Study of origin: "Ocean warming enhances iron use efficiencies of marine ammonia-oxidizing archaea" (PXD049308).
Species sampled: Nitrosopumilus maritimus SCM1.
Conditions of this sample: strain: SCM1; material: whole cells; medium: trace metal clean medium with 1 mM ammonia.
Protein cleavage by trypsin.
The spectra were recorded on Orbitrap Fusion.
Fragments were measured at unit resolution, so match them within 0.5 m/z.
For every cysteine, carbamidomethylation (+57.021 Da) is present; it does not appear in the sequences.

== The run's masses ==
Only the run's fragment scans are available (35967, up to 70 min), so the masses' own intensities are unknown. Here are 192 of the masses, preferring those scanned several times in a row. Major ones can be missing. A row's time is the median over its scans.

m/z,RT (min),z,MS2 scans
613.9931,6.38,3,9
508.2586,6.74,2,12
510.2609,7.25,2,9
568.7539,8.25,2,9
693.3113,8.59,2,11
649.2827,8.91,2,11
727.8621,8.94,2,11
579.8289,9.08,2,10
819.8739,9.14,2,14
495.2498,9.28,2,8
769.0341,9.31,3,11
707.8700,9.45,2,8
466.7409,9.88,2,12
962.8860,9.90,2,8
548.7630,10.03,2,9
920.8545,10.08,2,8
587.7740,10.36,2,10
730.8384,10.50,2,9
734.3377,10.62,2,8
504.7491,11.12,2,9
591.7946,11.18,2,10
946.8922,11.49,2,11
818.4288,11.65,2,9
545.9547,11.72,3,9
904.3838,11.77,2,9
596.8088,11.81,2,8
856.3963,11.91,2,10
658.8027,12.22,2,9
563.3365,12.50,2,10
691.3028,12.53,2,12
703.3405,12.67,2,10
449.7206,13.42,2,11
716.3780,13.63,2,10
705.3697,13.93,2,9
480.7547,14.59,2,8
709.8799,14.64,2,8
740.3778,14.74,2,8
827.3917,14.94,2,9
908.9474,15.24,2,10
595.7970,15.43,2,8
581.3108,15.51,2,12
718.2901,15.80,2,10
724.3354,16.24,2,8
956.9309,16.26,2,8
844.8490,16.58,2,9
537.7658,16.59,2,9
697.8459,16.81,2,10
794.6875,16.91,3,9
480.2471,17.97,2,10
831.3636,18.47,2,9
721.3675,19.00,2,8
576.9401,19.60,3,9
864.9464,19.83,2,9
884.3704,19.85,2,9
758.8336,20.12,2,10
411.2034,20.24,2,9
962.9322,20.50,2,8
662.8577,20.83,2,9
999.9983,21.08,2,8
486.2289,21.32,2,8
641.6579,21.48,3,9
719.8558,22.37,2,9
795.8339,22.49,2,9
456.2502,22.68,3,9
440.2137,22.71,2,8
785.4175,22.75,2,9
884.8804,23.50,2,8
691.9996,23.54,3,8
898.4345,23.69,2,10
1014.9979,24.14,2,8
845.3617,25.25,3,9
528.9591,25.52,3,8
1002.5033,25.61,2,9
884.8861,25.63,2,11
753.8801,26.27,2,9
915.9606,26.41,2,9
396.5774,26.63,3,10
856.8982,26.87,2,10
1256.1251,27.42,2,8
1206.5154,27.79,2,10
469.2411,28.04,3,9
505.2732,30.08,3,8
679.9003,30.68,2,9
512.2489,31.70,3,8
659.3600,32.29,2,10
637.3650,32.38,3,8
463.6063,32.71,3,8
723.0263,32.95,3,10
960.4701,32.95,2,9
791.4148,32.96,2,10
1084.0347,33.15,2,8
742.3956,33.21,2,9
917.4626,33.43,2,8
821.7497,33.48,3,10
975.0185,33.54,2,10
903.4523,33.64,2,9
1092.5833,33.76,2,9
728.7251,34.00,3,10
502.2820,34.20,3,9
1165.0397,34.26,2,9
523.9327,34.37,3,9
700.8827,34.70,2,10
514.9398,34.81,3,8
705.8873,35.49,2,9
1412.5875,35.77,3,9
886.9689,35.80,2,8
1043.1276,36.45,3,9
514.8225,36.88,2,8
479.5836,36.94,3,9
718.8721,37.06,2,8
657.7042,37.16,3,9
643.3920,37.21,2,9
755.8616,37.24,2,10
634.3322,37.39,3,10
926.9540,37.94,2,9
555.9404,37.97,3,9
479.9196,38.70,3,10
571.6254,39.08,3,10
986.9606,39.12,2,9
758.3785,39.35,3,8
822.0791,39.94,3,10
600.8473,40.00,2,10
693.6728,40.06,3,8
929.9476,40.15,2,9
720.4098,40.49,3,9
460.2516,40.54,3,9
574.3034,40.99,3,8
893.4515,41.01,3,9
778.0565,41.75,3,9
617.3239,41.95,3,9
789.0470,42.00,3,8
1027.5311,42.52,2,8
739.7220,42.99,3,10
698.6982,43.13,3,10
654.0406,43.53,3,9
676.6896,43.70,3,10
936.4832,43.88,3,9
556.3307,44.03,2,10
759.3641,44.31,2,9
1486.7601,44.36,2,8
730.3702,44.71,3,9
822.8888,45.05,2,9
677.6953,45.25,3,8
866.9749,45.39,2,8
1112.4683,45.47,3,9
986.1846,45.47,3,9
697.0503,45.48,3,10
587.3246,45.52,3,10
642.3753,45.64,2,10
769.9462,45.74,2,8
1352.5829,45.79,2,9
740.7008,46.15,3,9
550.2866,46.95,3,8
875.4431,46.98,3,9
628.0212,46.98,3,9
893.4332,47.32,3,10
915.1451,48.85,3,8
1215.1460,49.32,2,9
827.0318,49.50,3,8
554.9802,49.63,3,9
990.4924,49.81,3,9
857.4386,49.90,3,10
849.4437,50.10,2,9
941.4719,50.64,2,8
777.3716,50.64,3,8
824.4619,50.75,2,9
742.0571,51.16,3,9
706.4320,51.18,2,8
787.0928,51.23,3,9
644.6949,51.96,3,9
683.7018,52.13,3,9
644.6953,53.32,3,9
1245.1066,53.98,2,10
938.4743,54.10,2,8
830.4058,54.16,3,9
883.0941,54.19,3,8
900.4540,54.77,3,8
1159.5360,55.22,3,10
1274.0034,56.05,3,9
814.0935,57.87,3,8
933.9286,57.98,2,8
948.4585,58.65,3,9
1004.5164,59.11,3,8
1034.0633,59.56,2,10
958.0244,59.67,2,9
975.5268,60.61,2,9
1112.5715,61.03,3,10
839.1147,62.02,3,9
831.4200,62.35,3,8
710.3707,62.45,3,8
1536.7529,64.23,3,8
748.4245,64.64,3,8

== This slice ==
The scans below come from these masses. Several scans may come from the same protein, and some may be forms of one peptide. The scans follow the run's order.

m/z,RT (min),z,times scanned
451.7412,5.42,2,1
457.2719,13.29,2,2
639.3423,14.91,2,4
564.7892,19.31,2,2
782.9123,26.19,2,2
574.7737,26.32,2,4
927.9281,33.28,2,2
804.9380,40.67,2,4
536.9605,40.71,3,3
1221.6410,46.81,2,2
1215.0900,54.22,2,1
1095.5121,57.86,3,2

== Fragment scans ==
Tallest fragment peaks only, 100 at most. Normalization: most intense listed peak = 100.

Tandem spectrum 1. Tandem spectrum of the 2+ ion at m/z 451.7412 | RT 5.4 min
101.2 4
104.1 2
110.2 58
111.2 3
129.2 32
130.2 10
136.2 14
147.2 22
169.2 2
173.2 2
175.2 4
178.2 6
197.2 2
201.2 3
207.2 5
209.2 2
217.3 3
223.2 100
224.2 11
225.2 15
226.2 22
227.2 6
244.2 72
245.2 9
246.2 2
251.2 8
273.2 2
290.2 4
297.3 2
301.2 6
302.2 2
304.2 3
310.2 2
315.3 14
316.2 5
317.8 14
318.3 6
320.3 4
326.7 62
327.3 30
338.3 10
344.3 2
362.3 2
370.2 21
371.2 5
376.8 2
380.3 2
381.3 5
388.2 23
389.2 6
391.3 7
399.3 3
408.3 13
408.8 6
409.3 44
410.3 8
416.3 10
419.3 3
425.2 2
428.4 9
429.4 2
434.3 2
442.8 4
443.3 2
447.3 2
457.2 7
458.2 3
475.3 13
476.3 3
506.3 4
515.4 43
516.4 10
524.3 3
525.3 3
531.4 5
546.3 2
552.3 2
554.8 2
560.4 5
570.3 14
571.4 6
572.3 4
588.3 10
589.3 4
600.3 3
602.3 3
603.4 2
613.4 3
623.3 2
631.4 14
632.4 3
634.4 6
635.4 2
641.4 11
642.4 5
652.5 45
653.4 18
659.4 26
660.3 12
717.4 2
Proposed peptide: SYHSLAPK, probability 99%
Protein: Cobyrinic acid ac-diamide synthase (Nmar_1214, A9A5V5)
Interpreted peaks:
110.2 → imm. H
129.2 → y1-H2O
136.2 → imm. Y
147.2 → y1
223.2 → a2
226.2 → y2-H2O
244.2 → y2
251.2 → b2
297.3 → y3-H2O
315.3 → y3
326.7 → y6++
370.2 → b3-H2O
371.2 → b3-H2O iso1
388.2 → b3
389.2 → b3 iso1
408.3 → y7++
428.4 → y4
429.4 → y4 iso1
457.2 → b4-H2O
458.2 → b4-H2O iso1
475.3 → b4
476.3 → b4 iso1
515.4 → y5
516.4 → y5 iso1
570.3 → b5-H2O
571.4 → b5-H2O iso1
588.3 → b5
589.3 → b5 iso1
631.4 → a6
634.4 → y6-H2O
641.4 → b6-H2O
642.4 → b6-H2O iso1
652.5 → y6
653.4 → y6 iso1
659.4 → b6
660.3 → b6 iso1

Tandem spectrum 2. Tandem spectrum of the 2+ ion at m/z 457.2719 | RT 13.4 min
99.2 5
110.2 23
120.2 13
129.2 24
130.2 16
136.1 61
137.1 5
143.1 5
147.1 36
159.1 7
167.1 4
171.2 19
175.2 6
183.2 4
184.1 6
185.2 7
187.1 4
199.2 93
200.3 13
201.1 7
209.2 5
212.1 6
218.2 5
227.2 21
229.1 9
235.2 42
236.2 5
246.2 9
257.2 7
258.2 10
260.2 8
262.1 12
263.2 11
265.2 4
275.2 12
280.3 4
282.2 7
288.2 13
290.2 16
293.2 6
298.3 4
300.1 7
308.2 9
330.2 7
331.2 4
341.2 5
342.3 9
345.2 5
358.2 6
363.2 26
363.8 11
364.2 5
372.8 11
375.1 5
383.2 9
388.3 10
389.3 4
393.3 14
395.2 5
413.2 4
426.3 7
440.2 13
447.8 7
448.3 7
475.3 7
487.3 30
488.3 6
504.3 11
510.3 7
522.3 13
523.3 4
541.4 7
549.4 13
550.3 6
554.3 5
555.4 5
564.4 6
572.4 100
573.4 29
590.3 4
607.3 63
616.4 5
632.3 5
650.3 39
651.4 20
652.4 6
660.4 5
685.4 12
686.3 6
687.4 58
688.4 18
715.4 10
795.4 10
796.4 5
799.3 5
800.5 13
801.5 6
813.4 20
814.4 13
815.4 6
Proposed peptide: LIDPSLQK, probability 99%
Protein: Phosphate uptake regulator, PhoU (Nmar_0484, A9A194)
Interpreted peaks:
129.2 → y1-H2O
147.1 → y1
199.2 → a2
209.2 → b2-H2O
227.2 → b2
257.2 → y2-H2O
258.2 → y2-NH3
275.2 → y2
342.3 → b3
388.3 → y3
475.3 → y4
554.3 → y5-H2O
555.4 → y5-NH3
572.4 → y5
573.4 → y5 iso1
687.4 → y6
688.4 → y6 iso1
800.5 → y7
801.5 → y7 iso1

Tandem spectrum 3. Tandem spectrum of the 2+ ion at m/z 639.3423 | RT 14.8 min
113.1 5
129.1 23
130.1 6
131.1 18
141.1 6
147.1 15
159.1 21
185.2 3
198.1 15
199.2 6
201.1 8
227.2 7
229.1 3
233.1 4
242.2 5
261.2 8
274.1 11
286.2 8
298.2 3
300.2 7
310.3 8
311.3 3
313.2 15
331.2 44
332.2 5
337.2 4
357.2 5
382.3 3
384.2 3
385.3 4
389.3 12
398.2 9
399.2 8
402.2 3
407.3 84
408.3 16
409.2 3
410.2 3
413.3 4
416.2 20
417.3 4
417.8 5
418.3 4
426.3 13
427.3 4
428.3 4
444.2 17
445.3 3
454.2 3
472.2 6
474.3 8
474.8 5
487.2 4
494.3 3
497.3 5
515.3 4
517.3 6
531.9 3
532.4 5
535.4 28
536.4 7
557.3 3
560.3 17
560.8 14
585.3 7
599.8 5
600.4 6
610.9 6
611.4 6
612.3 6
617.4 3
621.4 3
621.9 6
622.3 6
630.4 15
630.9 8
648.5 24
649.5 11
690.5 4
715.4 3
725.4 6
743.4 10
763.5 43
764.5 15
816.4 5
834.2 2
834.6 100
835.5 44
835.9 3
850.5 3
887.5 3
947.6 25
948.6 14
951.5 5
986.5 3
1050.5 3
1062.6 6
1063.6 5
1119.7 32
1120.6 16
Proposed peptide: GTGDIADIKPYK, probability 99%
Protein: Cobyrinic acid ac-diamide synthase (Nmar_1214, A9A5V5)
Interpreted peaks:
129.1 → y1-H2O
131.1 → a2
141.1 → b2-H2O
147.1 → y1
159.1 → b2
198.1 → b3-H2O
310.3 → y2
313.2 → b4-H2O
331.2 → b4
382.3 → y6++
389.3 → y3-H2O
407.3 → y3
408.3 → y3 iso1
416.2 → a5
426.3 → b5-H2O
427.3 → b5-H2O iso1
444.2 → b5
445.3 → b5 iso1
474.3 → y8++
487.2 → a6
497.3 → b6-H2O
515.3 → b6
535.4 → y4
536.4 → y4 iso1
560.3 → y10++
648.5 → y5
649.5 → y5 iso1
715.4 → a8
725.4 → b8-H2O
743.4 → b8
763.5 → y6
764.5 → y6 iso1
816.4 → y7-H2O
834.6 → y7
835.5 → y7 iso1
947.6 → y8
948.6 → y8 iso1
951.5 → b10-NH3
1062.6 → y9
1063.6 → y9 iso1
1119.7 → y10
1120.6 → y10 iso1

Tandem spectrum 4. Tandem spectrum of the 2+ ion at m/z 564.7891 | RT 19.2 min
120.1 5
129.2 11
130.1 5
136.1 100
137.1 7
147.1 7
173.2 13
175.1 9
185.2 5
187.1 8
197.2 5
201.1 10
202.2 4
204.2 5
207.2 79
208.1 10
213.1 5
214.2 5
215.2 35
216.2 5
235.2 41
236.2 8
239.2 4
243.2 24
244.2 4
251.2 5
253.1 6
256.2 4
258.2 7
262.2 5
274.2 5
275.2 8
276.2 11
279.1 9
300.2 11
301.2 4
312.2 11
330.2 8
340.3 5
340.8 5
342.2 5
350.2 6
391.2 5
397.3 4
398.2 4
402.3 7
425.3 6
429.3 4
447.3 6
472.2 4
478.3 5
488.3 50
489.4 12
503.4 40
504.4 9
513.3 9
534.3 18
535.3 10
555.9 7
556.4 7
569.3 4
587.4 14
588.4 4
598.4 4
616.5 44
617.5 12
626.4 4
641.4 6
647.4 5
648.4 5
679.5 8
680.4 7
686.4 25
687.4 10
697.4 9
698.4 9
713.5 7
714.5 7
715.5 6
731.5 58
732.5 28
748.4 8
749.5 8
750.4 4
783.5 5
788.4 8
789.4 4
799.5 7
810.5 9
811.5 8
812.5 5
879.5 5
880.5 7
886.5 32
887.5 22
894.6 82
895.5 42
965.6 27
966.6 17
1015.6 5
Proposed peptide: YAYDITQVR, probability 99%
Protein: Phosphate uptake regulator, PhoU (Nmar_0484, A9A194)
Interpreted peaks:
175.1 → y1
207.2 → a2
235.2 → b2
256.2 → y2-H2O
274.2 → y2
398.2 → b3
402.3 → y3
503.4 → y4
504.4 → y4 iso1
513.3 → b4
616.5 → y5
617.5 → y5 iso1
626.4 → b5
713.5 → y6-H2O
714.5 → y6-NH3
731.5 → y6
732.5 → y6 iso1
894.6 → y7
895.5 → y7 iso1
965.6 → y8
966.6 → y8 iso1

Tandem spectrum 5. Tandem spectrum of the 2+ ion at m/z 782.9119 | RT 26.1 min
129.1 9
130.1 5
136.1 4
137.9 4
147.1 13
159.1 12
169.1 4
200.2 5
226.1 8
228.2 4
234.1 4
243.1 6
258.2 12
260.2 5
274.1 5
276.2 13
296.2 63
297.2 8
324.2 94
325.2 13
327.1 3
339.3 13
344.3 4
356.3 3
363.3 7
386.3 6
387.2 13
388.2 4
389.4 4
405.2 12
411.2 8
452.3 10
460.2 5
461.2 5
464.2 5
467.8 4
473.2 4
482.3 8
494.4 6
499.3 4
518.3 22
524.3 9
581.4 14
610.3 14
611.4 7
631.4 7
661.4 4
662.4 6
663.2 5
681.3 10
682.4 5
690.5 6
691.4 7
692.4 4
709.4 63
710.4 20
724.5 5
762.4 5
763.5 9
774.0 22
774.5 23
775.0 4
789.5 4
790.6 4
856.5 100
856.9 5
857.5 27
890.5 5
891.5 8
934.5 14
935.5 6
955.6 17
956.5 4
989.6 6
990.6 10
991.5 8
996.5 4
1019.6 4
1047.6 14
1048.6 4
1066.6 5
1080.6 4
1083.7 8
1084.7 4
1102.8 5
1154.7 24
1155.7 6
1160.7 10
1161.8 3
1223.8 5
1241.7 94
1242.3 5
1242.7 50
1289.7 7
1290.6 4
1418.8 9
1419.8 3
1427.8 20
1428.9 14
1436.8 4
Proposed peptide: HWSAQVPQIIEEK, probability 99%
Protein: Cobyrinic acid ac-diamide synthase (Nmar_1214, A9A5V5)
Interpreted peaks:
129.1 → y1-H2O
147.1 → y1
159.1 → imm. W
258.2 → y2-H2O
276.2 → y2
296.2 → a2
324.2 → b2
387.2 → y3-H2O
405.2 → y3
411.2 → b3
464.2 → b4-H2O
482.3 → b4
518.3 → y4
524.3 → b9++
610.3 → b5
611.4 → b5 iso1
631.4 → y5
691.4 → b6-H2O
709.4 → b6
710.4 → b6 iso1
774.0 → prec-H2O++
789.5 → b7-NH3
856.5 → y7
934.5 → b8
935.5 → b8 iso1
955.6 → y8
956.5 → y8 iso1
1019.6 → a9
1047.6 → b9
1048.6 → b9 iso1
1066.6 → y9-NH3
1083.7 → y9
1084.7 → y9 iso1
1154.7 → y10
1155.7 → y10 iso1
1160.7 → b10
1161.8 → b10 iso1
1223.8 → y11-H2O
1241.7 → y11
1289.7 → b11
1290.6 → b11 iso1
1418.8 → b12
1419.8 → b12 iso1
1427.8 → y12
1428.9 → y12 iso1

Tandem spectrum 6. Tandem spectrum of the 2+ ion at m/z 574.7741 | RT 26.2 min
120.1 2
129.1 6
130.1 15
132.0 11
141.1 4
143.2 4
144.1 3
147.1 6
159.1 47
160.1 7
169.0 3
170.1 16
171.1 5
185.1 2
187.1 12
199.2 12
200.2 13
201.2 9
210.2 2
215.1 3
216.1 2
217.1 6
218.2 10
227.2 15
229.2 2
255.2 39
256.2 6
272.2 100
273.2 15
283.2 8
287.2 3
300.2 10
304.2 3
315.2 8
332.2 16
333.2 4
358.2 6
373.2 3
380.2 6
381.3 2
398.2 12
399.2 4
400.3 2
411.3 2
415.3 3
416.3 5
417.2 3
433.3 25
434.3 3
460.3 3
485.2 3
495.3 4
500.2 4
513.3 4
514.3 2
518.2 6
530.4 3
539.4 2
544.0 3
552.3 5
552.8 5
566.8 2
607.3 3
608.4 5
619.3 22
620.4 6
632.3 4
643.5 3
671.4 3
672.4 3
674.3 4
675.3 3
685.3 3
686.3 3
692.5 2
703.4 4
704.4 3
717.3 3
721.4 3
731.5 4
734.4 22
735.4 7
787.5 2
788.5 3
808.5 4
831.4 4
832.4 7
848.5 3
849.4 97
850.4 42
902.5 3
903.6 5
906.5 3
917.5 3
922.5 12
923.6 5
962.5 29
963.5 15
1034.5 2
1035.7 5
Proposed peptide: WIDDWTNAK, probability 99%
Protein: Cobyrinic acid ac-diamide synthase (Nmar_1214, A9A5V5)
Interpreted peaks:
129.1 → y1-H2O
130.1 → y1-NH3
147.1 → y1
200.2 → y2-H2O
218.2 → y2
272.2 → a2
300.2 → b2
315.2 → y3-NH3
332.2 → y3
398.2 → b3-NH3
399.2 → b3-NH3 iso1
433.3 → y4
434.3 → y4 iso1
530.4 → b4
619.3 → y5
620.4 → y5 iso1
717.3 → y6-NH3
734.4 → y6
735.4 → y6 iso1
831.4 → y7-H2O
832.4 → y7-NH3
849.4 → y7
850.4 → y7 iso1
962.5 → y8
963.5 → y8 iso1

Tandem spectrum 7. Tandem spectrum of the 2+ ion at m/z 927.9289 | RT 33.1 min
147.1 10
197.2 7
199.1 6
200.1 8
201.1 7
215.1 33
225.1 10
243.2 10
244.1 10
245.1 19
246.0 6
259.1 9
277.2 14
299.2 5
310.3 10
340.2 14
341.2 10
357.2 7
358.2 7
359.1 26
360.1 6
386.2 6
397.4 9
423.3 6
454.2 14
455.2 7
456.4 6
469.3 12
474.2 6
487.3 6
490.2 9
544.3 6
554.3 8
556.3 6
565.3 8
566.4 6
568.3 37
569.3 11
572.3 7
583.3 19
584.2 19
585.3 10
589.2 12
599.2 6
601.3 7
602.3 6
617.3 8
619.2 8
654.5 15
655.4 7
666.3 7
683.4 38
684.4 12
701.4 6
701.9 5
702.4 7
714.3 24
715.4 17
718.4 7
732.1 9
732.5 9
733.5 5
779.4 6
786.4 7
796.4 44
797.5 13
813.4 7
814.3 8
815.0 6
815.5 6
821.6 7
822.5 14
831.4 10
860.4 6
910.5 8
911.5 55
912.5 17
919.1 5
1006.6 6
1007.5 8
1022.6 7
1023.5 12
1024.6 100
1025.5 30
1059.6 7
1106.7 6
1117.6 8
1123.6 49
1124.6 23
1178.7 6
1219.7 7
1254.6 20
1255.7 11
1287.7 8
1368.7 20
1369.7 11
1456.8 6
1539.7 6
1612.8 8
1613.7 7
Proposed peptide: EIDENMVLDLNN(+0.98)GSYK, probability 75% / EIDENMVLDLN(+0.98)NGSYK, probability 25%
The doubt is over which residue is modified.
Protein: Cobyrinic acid ac-diamide synthase (Nmar_1214, A9A5V5)
Interpreted peaks (best match):
147.1 → y1
215.1 → a2
225.1 → b2-H2O
243.2 → b2
310.3 → y2
340.2 → b3-H2O
358.2 → b3
397.4 → y3
454.2 → y4
469.3 → b4-H2O
487.3 → b4
569.3 → y5
583.3 → b5-H2O
584.2 → b5-NH3
601.3 → b5
666.3 → y6-NH3
683.4 → y6
684.4 → y6 iso1
714.3 → b6-H2O
732.5 → b6
733.5 → b6 iso1
779.4 → y7-NH3
796.4 → y7
797.5 → y7 iso1
813.4 → b7-H2O
814.3 → b7-NH3
831.4 → b7
911.5 → y8
912.5 → y8 iso1
919.1 → prec-H2O++
1006.6 → y9-H2O
1007.5 → y9-NH3
1024.6 → y9
1025.5 → y9 iso1
1059.6 → b9
1106.7 → y10-NH3
1123.6 → y10
1124.6 → y10 iso1
1254.6 → y11
1255.7 → y11 iso1
1368.7 → y12
1369.7 → y12 iso1
1612.8 → y14
1613.7 → y14 iso1

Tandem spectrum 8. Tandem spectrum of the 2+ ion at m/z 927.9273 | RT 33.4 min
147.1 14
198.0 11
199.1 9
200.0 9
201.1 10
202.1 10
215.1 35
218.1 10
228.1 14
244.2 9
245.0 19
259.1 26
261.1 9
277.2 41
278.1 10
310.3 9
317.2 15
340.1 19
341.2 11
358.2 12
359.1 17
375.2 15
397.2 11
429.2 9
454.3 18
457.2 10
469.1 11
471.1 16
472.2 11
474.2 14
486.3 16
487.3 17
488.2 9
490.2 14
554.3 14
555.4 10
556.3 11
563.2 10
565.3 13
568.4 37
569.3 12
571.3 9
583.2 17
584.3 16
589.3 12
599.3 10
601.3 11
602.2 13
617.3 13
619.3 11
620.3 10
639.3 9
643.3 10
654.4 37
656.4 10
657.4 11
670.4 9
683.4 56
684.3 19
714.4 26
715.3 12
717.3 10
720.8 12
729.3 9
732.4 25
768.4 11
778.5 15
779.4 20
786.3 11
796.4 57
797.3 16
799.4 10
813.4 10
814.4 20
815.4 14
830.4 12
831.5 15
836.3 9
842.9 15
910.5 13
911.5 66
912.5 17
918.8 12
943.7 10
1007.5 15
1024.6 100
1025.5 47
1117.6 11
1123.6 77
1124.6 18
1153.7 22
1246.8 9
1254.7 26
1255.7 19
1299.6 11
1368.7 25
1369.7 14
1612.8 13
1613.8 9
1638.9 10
Proposed peptide: EIDENMVLDLNN(+0.98)GSYK, probability 80% / EIDENMVLDLN(+0.98)NGSYK, probability 15%
The doubt is over which residue is modified.
Protein: Cobyrinic acid ac-diamide synthase (Nmar_1214, A9A5V5)
Interpreted peaks (best match):
147.1 → y1
215.1 → a2
310.3 → y2
340.1 → b3-H2O
358.2 → b3
397.2 → y3
454.3 → y4
487.3 → b4
569.3 → y5
583.2 → b5-H2O
601.3 → b5
683.4 → y6
684.3 → y6 iso1
714.4 → b6-H2O
732.4 → b6
778.5 → y7-H2O
796.4 → y7
797.3 → y7 iso1
813.4 → b7-H2O
814.4 → b7-NH3
831.5 → b7
911.5 → y8
912.5 → y8 iso1
1007.5 → y9-NH3
1024.6 → y9
1025.5 → y9 iso1
1123.6 → y10
1124.6 → y10 iso1
1254.7 → y11
1255.7 → y11 iso1
1368.7 → y12
1369.7 → y12 iso1
1612.8 → y14
1613.8 → y14 iso1

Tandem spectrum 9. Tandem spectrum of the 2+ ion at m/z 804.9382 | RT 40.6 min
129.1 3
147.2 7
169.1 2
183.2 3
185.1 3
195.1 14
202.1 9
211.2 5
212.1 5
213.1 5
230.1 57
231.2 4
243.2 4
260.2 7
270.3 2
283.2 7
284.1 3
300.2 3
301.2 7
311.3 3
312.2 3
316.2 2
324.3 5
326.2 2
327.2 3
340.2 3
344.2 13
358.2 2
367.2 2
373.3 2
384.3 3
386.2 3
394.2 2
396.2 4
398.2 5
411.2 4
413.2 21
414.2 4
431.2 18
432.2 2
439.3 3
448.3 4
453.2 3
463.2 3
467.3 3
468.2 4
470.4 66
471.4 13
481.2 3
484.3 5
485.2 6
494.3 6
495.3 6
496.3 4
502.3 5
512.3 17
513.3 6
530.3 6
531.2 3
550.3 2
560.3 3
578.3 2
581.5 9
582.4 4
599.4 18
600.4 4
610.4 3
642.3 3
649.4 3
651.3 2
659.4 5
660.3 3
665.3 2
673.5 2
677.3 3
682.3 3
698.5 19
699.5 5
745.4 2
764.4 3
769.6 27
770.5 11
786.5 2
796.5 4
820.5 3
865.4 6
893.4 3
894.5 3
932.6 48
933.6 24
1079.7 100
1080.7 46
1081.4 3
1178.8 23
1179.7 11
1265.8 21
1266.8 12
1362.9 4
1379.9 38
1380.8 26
Proposed peptide: TQNSVFYAVEPLIK, probability 99%
Protein: Cobyrinic acid ac-diamide synthase (Nmar_1214, A9A5V5)
Interpreted peaks:
147.2 → y1
202.1 → a2
212.1 → b2-H2O
213.1 → b2-NH3
230.1 → b2
260.2 → y2
316.2 → a3
326.2 → b3-H2O
327.2 → b3-NH3
344.2 → b3
373.3 → y3
413.2 → b4-H2O
431.2 → b4
432.2 → b4 iso1
470.4 → y4
471.4 → y4 iso1
502.3 → a5
512.3 → b5-H2O
530.3 → b5
581.5 → y5-H2O
599.4 → y5
600.4 → y5 iso1
649.4 → a6
659.4 → b6-H2O
677.3 → b6
698.5 → y6
699.5 → y6 iso1
769.6 → y7
770.5 → y7 iso1
893.4 → b8-H2O
932.6 → y8
933.6 → y8 iso1
1079.7 → y9
1080.7 → y9 iso1
1178.8 → y10
1179.7 → y10 iso1
1265.8 → y11
1266.8 → y11 iso1
1362.9 → y12-NH3
1379.9 → y12
1380.8 → y12 iso1

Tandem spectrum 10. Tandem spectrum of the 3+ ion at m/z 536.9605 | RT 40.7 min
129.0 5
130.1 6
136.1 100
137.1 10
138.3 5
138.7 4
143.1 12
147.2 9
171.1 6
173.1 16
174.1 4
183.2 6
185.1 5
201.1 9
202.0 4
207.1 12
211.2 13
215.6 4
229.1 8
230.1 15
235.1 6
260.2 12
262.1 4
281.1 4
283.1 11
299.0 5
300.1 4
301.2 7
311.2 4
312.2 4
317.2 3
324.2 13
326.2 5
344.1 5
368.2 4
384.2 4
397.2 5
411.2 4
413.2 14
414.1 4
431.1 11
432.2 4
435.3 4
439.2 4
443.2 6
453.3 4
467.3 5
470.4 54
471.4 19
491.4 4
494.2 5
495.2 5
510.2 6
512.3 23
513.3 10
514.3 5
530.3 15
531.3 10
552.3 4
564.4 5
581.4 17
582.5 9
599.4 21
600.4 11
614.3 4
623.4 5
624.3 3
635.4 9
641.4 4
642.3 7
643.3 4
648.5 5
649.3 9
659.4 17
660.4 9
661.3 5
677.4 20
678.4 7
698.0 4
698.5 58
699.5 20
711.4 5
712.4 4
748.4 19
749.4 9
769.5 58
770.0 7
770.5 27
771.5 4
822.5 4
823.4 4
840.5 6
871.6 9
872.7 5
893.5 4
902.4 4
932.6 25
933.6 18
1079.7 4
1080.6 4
Same neutral mass as scan 9, at another charge and at about the same time. The peaks in common include scan 9's y1, y2, y4, y5, y6, y7, y8 and y9.
Proposed peptide: TQNSVFYAVEPLIK, probability 99%
Protein: Cobyrinic acid ac-diamide synthase (Nmar_1214, A9A5V5)
Interpreted peaks:
130.1 → y1-NH3
136.1 → imm. Y
147.2 → y1
230.1 → b2
260.2 → y2
326.2 → b3-H2O
344.1 → b3
413.2 → b4-H2O
414.1 → b4-H2O iso1
431.1 → b4
432.2 → b4 iso1
470.4 → y4
471.4 → y4 iso1
512.3 → b5-H2O
530.3 → b5
599.4 → y5
600.4 → y5 iso1
659.4 → b6-H2O
660.4 → b6-H2O iso1
677.4 → b6
678.4 → b6 iso1
698.5 → y6
699.5 → y6 iso1
769.5 → y7
840.5 → b7
932.6 → y8
933.6 → y8 iso1
1079.7 → y9

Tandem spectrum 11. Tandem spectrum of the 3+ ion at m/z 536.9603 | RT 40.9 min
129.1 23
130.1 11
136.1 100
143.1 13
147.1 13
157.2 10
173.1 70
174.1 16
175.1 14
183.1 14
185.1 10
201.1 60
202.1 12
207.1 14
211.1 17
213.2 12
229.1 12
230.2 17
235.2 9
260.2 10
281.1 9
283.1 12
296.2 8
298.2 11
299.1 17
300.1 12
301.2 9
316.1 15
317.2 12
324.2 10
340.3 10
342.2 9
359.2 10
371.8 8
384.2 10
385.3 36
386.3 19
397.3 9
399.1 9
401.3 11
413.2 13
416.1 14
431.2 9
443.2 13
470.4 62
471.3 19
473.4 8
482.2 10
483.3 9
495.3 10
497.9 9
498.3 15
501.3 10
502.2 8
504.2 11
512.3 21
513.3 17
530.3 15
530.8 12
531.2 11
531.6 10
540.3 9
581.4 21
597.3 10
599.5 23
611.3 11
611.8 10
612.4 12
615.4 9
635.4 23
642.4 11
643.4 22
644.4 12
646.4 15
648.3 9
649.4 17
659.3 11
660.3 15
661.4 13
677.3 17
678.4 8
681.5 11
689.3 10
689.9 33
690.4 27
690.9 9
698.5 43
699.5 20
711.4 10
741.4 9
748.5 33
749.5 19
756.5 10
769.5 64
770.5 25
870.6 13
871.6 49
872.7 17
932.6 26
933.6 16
Same precursor as scan 10 and at about the same time. Recurring here: scan 10's b6, y1, y2, y4, y5, y6, y7 and y8.
Proposed peptide: TQNSVFYAVEPLIK, probability 98%
Protein: Cobyrinic acid ac-diamide synthase (Nmar_1214, A9A5V5)
Interpreted peaks:
129.1 → y1-H2O
136.1 → imm. Y
147.1 → y1
213.2 → b2-NH3
230.2 → b2
260.2 → y2
385.3 → y7++
413.2 → b4-H2O
431.2 → b4
470.4 → y4
471.3 → y4 iso1
512.3 → b5-H2O
530.3 → b5
540.3 → y9++
599.5 → y5
659.3 → b6-H2O
660.3 → b6-NH3
677.3 → b6
678.4 → b6 iso1
681.5 → y6-NH3 or y12-H2O++
690.4 → y12++
698.5 → y6
699.5 → y6 iso1
769.5 → y7
770.5 → y7 iso1
932.6 → y8
933.6 → y8 iso1

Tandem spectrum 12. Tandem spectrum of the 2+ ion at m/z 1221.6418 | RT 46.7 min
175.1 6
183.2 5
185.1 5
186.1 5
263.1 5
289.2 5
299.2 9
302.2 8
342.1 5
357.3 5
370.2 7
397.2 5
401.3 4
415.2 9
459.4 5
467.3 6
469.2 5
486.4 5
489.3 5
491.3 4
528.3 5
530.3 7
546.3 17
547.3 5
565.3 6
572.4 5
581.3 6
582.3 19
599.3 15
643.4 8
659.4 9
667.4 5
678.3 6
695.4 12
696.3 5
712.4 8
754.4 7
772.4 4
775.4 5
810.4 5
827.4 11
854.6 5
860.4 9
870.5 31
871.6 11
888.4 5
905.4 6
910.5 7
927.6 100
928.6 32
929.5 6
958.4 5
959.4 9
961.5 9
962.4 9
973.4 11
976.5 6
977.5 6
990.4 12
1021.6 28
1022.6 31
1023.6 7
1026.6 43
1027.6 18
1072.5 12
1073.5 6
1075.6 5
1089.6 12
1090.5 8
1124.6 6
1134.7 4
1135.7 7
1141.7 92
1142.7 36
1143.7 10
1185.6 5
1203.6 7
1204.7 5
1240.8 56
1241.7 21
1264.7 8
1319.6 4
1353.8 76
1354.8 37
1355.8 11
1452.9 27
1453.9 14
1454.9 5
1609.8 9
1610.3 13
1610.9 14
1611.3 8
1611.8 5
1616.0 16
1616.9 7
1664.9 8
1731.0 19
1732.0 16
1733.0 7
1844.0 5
Proposed peptide: IANANDIDYVLVDVGPNLGSLNR, probability 99%
Protein: Cobyrinic acid ac-diamide synthase (Nmar_1214, A9A5V5)
Interpreted peaks:
175.1 → y1
185.1 → b2
289.2 → y2
299.2 → b3
370.2 → b4
467.3 → b5-NH3
489.3 → y4
546.3 → y5
547.3 → y5 iso1
581.3 → b6-H2O
582.3 → b6-NH3
599.3 → b6
659.4 → y6
695.4 → b7-NH3
696.3 → b7-NH3 iso1
712.4 → b7
810.4 → b8-NH3
827.4 → b8
870.5 → y8
871.6 → y8 iso1
910.5 → y9-NH3
927.6 → y9
928.6 → y9 iso1
962.4 → a9
973.4 → b9-NH3
990.4 → b9
1026.6 → y10
1027.6 → y10 iso1
1072.5 → b10-NH3
1073.5 → b10-NH3 iso1
1089.6 → b10
1090.5 → b10 iso1
1124.6 → y11-NH3
1141.7 → y11
1142.7 → y11 iso1
1185.6 → b11-NH3
1240.8 → y12
1241.7 → y12 iso1
1353.8 → y13
1354.8 → y13 iso1
1452.9 → y14
1453.9 → y14 iso1
1616.0 → y15
1616.9 → y15 iso1
1731.0 → y16
1732.0 → y16 iso1
1844.0 → y17

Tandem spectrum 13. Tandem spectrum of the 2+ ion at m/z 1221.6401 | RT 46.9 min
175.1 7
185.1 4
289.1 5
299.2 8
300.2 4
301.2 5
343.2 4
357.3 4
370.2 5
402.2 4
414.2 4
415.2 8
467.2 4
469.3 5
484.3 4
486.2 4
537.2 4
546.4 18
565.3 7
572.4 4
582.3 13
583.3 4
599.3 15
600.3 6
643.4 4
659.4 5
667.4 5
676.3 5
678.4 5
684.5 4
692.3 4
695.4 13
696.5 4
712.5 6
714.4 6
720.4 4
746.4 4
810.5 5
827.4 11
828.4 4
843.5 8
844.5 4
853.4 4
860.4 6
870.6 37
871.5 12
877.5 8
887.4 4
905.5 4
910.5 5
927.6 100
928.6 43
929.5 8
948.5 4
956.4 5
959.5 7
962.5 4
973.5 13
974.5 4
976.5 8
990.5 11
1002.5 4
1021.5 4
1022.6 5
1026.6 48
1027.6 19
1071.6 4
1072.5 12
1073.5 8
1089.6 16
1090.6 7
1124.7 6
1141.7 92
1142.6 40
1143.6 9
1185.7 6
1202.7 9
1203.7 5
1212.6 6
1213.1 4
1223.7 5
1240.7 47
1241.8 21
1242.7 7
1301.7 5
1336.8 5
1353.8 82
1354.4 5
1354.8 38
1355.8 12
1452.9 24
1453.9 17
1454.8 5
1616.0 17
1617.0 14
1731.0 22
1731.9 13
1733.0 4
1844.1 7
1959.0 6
Same precursor as scan 12 and at about the same time. Shared peaks include that scan's y10, y11, y12, y13, y14, y15, y16 and y17.
Proposed peptide: IANANDIDYVLVDVGPNLGSLNR, probability 99%
Protein: Cobyrinic acid ac-diamide synthase (Nmar_1214, A9A5V5)
Interpreted peaks:
175.1 → y1
185.1 → b2
289.1 → y2
299.2 → b3
370.2 → b4
402.2 → y3
467.2 → b5-NH3
484.3 → b5
546.4 → y5
582.3 → b6-NH3
583.3 → b6-NH3 iso1
599.3 → b6
600.3 → b6 iso1
659.4 → y6
684.5 → a7
695.4 → b7-NH3
696.5 → b7-NH3 iso1
712.5 → b7
810.5 → b8-NH3
827.4 → b8
828.4 → b8 iso1
853.4 → y8-NH3
870.6 → y8
871.5 → y8 iso1
910.5 → y9-NH3
927.6 → y9
928.6 → y9 iso1
962.5 → a9
973.5 → b9-NH3
974.5 → b9-NH3 iso1
990.5 → b9
1026.6 → y10
1027.6 → y10 iso1
1071.6 → b10-H2O
1072.5 → b10-NH3
1073.5 → b10-NH3 iso1
1089.6 → b10
1090.6 → b10 iso1
1124.7 → y11-NH3
1141.7 → y11
1142.6 → y11 iso1
1185.7 → b11-NH3
1202.7 → b11
1203.7 → b11 iso1
1223.7 → y12-NH3
1240.7 → y12
1241.8 → y12 iso1
1301.7 → b12
1336.8 → y13-NH3
1353.8 → y13
1452.9 → y14
1453.9 → y14 iso1
1616.0 → y15
1617.0 → y15 iso1
1731.0 → y16
1731.9 → y16 iso1
1844.1 → y17
1959.0 → y18

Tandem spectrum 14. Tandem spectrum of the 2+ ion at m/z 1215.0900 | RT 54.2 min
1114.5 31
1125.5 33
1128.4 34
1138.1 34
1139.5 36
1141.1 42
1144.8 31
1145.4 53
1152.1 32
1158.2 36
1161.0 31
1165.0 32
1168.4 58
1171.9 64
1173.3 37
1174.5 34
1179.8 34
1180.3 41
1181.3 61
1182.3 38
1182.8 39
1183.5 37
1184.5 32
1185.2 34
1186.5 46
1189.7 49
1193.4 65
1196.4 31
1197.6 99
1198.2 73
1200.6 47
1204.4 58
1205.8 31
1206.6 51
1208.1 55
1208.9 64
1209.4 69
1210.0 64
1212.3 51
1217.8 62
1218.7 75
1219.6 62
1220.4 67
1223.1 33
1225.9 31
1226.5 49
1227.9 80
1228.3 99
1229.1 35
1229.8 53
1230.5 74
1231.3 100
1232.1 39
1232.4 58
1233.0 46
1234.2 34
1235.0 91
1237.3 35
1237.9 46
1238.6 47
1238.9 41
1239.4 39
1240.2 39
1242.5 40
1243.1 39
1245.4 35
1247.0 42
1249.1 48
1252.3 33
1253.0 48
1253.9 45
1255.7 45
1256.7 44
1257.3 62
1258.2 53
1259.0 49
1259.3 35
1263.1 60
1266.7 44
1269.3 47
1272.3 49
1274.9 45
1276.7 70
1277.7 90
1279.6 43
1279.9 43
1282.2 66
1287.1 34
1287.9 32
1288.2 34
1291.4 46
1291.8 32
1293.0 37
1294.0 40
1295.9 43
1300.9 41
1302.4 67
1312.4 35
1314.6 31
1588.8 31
Proposed peptide: EIDENM(+15.99)VLDLNNGSYKLGNFK, probability 40%
Protein: Cobyrinic acid ac-diamide synthase (Nmar_1214, A9A5V5), if the peptide is right
Interpreted peaks: no assignments

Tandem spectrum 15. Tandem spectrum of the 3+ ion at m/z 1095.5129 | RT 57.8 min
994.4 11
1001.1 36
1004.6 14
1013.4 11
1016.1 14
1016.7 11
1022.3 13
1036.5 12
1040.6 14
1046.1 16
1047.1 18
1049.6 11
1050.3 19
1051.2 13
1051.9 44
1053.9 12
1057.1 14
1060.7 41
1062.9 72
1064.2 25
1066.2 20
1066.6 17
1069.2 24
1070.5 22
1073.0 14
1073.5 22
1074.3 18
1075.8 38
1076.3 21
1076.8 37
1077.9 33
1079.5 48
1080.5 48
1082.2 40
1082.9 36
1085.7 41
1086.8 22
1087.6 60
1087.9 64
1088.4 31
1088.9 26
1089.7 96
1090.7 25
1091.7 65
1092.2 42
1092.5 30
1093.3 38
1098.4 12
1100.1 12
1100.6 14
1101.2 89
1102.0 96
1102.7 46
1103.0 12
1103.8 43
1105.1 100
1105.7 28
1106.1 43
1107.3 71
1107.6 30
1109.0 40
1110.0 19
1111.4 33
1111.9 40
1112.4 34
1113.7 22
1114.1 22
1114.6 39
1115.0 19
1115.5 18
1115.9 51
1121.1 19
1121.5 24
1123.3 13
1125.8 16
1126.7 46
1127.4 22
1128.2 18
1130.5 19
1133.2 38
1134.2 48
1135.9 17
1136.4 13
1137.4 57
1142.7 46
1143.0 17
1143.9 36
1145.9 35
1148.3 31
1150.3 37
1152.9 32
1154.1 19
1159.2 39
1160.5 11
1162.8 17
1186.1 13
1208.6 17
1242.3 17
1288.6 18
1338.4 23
Proposed peptide: ILFVDLDPQCNLTSCICTDDELDTLWK, probability 60%
Protein: Cobyrinic acid ac-diamide synthase (Nmar_1214, A9A5V5), if the peptide is right
Interpreted peaks:
1089.7 → prec-H2O+++

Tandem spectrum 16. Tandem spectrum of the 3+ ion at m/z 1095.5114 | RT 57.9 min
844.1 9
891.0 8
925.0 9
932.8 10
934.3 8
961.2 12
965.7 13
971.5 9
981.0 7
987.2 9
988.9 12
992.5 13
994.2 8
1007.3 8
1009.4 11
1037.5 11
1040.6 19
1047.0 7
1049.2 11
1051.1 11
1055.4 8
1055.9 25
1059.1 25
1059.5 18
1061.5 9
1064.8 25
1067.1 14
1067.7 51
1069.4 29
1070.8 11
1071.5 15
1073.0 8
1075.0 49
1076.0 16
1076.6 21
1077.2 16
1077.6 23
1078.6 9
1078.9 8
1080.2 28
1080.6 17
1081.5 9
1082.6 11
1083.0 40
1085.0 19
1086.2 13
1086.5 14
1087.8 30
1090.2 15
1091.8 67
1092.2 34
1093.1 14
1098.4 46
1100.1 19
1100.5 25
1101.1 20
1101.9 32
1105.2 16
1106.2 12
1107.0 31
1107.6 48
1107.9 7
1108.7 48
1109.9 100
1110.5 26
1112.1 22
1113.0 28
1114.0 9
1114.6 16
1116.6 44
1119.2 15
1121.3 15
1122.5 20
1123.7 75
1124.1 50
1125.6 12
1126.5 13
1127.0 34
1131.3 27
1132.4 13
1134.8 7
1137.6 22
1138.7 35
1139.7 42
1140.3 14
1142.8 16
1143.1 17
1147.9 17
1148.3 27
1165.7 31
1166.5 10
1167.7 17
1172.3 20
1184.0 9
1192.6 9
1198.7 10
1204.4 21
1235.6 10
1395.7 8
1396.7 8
Proposed peptide: ILFVDLDPQCNLTSCICTDDELDTLWK, probability 60%
Protein: Cobyrinic acid ac-diamide synthase (Nmar_1214, A9A5V5), if the peptide is right
Interpreted peaks:
1122.5 → y18++
1134.8 → y9
1235.6 → y10
1395.7 → y11
1396.7 → y11 iso1

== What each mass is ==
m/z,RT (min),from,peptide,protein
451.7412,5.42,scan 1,SYHSLAPK,Cobyrinic acid ac-diamide synthase (A9A5V5)
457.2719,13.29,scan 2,LIDPSLQK,"Phosphate uptake regulator, PhoU (A9A194)"
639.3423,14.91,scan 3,GTGDIADIKPYK,Cobyrinic acid ac-diamide synthase (A9A5V5)
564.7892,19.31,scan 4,YAYDITQVR,"Phosphate uptake regulator, PhoU (A9A194)"
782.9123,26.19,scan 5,HWSAQVPQIIEEK,Cobyrinic acid ac-diamide synthase (A9A5V5)
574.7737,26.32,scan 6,WIDDWTNAK,Cobyrinic acid ac-diamide synthase (A9A5V5)
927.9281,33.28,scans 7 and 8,EIDENMVLDLNN(+0.98)GSYK (site uncertain),Cobyrinic acid ac-diamide synthase (A9A5V5)
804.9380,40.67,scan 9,TQNSVFYAVEPLIK,Cobyrinic acid ac-diamide synthase (A9A5V5)
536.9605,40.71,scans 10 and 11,TQNSVFYAVEPLIK,Cobyrinic acid ac-diamide synthase (A9A5V5)
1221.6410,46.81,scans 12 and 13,IANANDIDYVLVDVGPNLGSLNR,Cobyrinic acid ac-diamide synthase (A9A5V5)
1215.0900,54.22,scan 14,EIDENM(+15.99)VLDLNNGSYKLGNFK (only a guess),"Cobyrinic acid ac-diamide synthase (A9A5V5), if the peptide is right"
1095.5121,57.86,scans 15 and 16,ILFVDLDPQCNLTSCICTDDELDTLWK (uncertain),"Cobyrinic acid ac-diamide synthase (A9A5V5), if the peptide is right"

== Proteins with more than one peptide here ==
- Scans 1, 3, 5, 6, 7, 8, 9, 10, 11, 12 and 13: 7 peptides of Cobyrinic acid ac-diamide synthase (Nmar_1214, A9A5V5). These scans cover residues 61-86, 136-158, 191-199, 241-253, 260-275 and 281-288 of its 330 residues. Scans 14, 15 and 16 may belong here too.
- Scans 2 and 4: 2 peptides of Phosphate uptake regulator, PhoU (Nmar_0484, A9A194). These scans cover residues 4-11 and 95-103 of its 219 residues.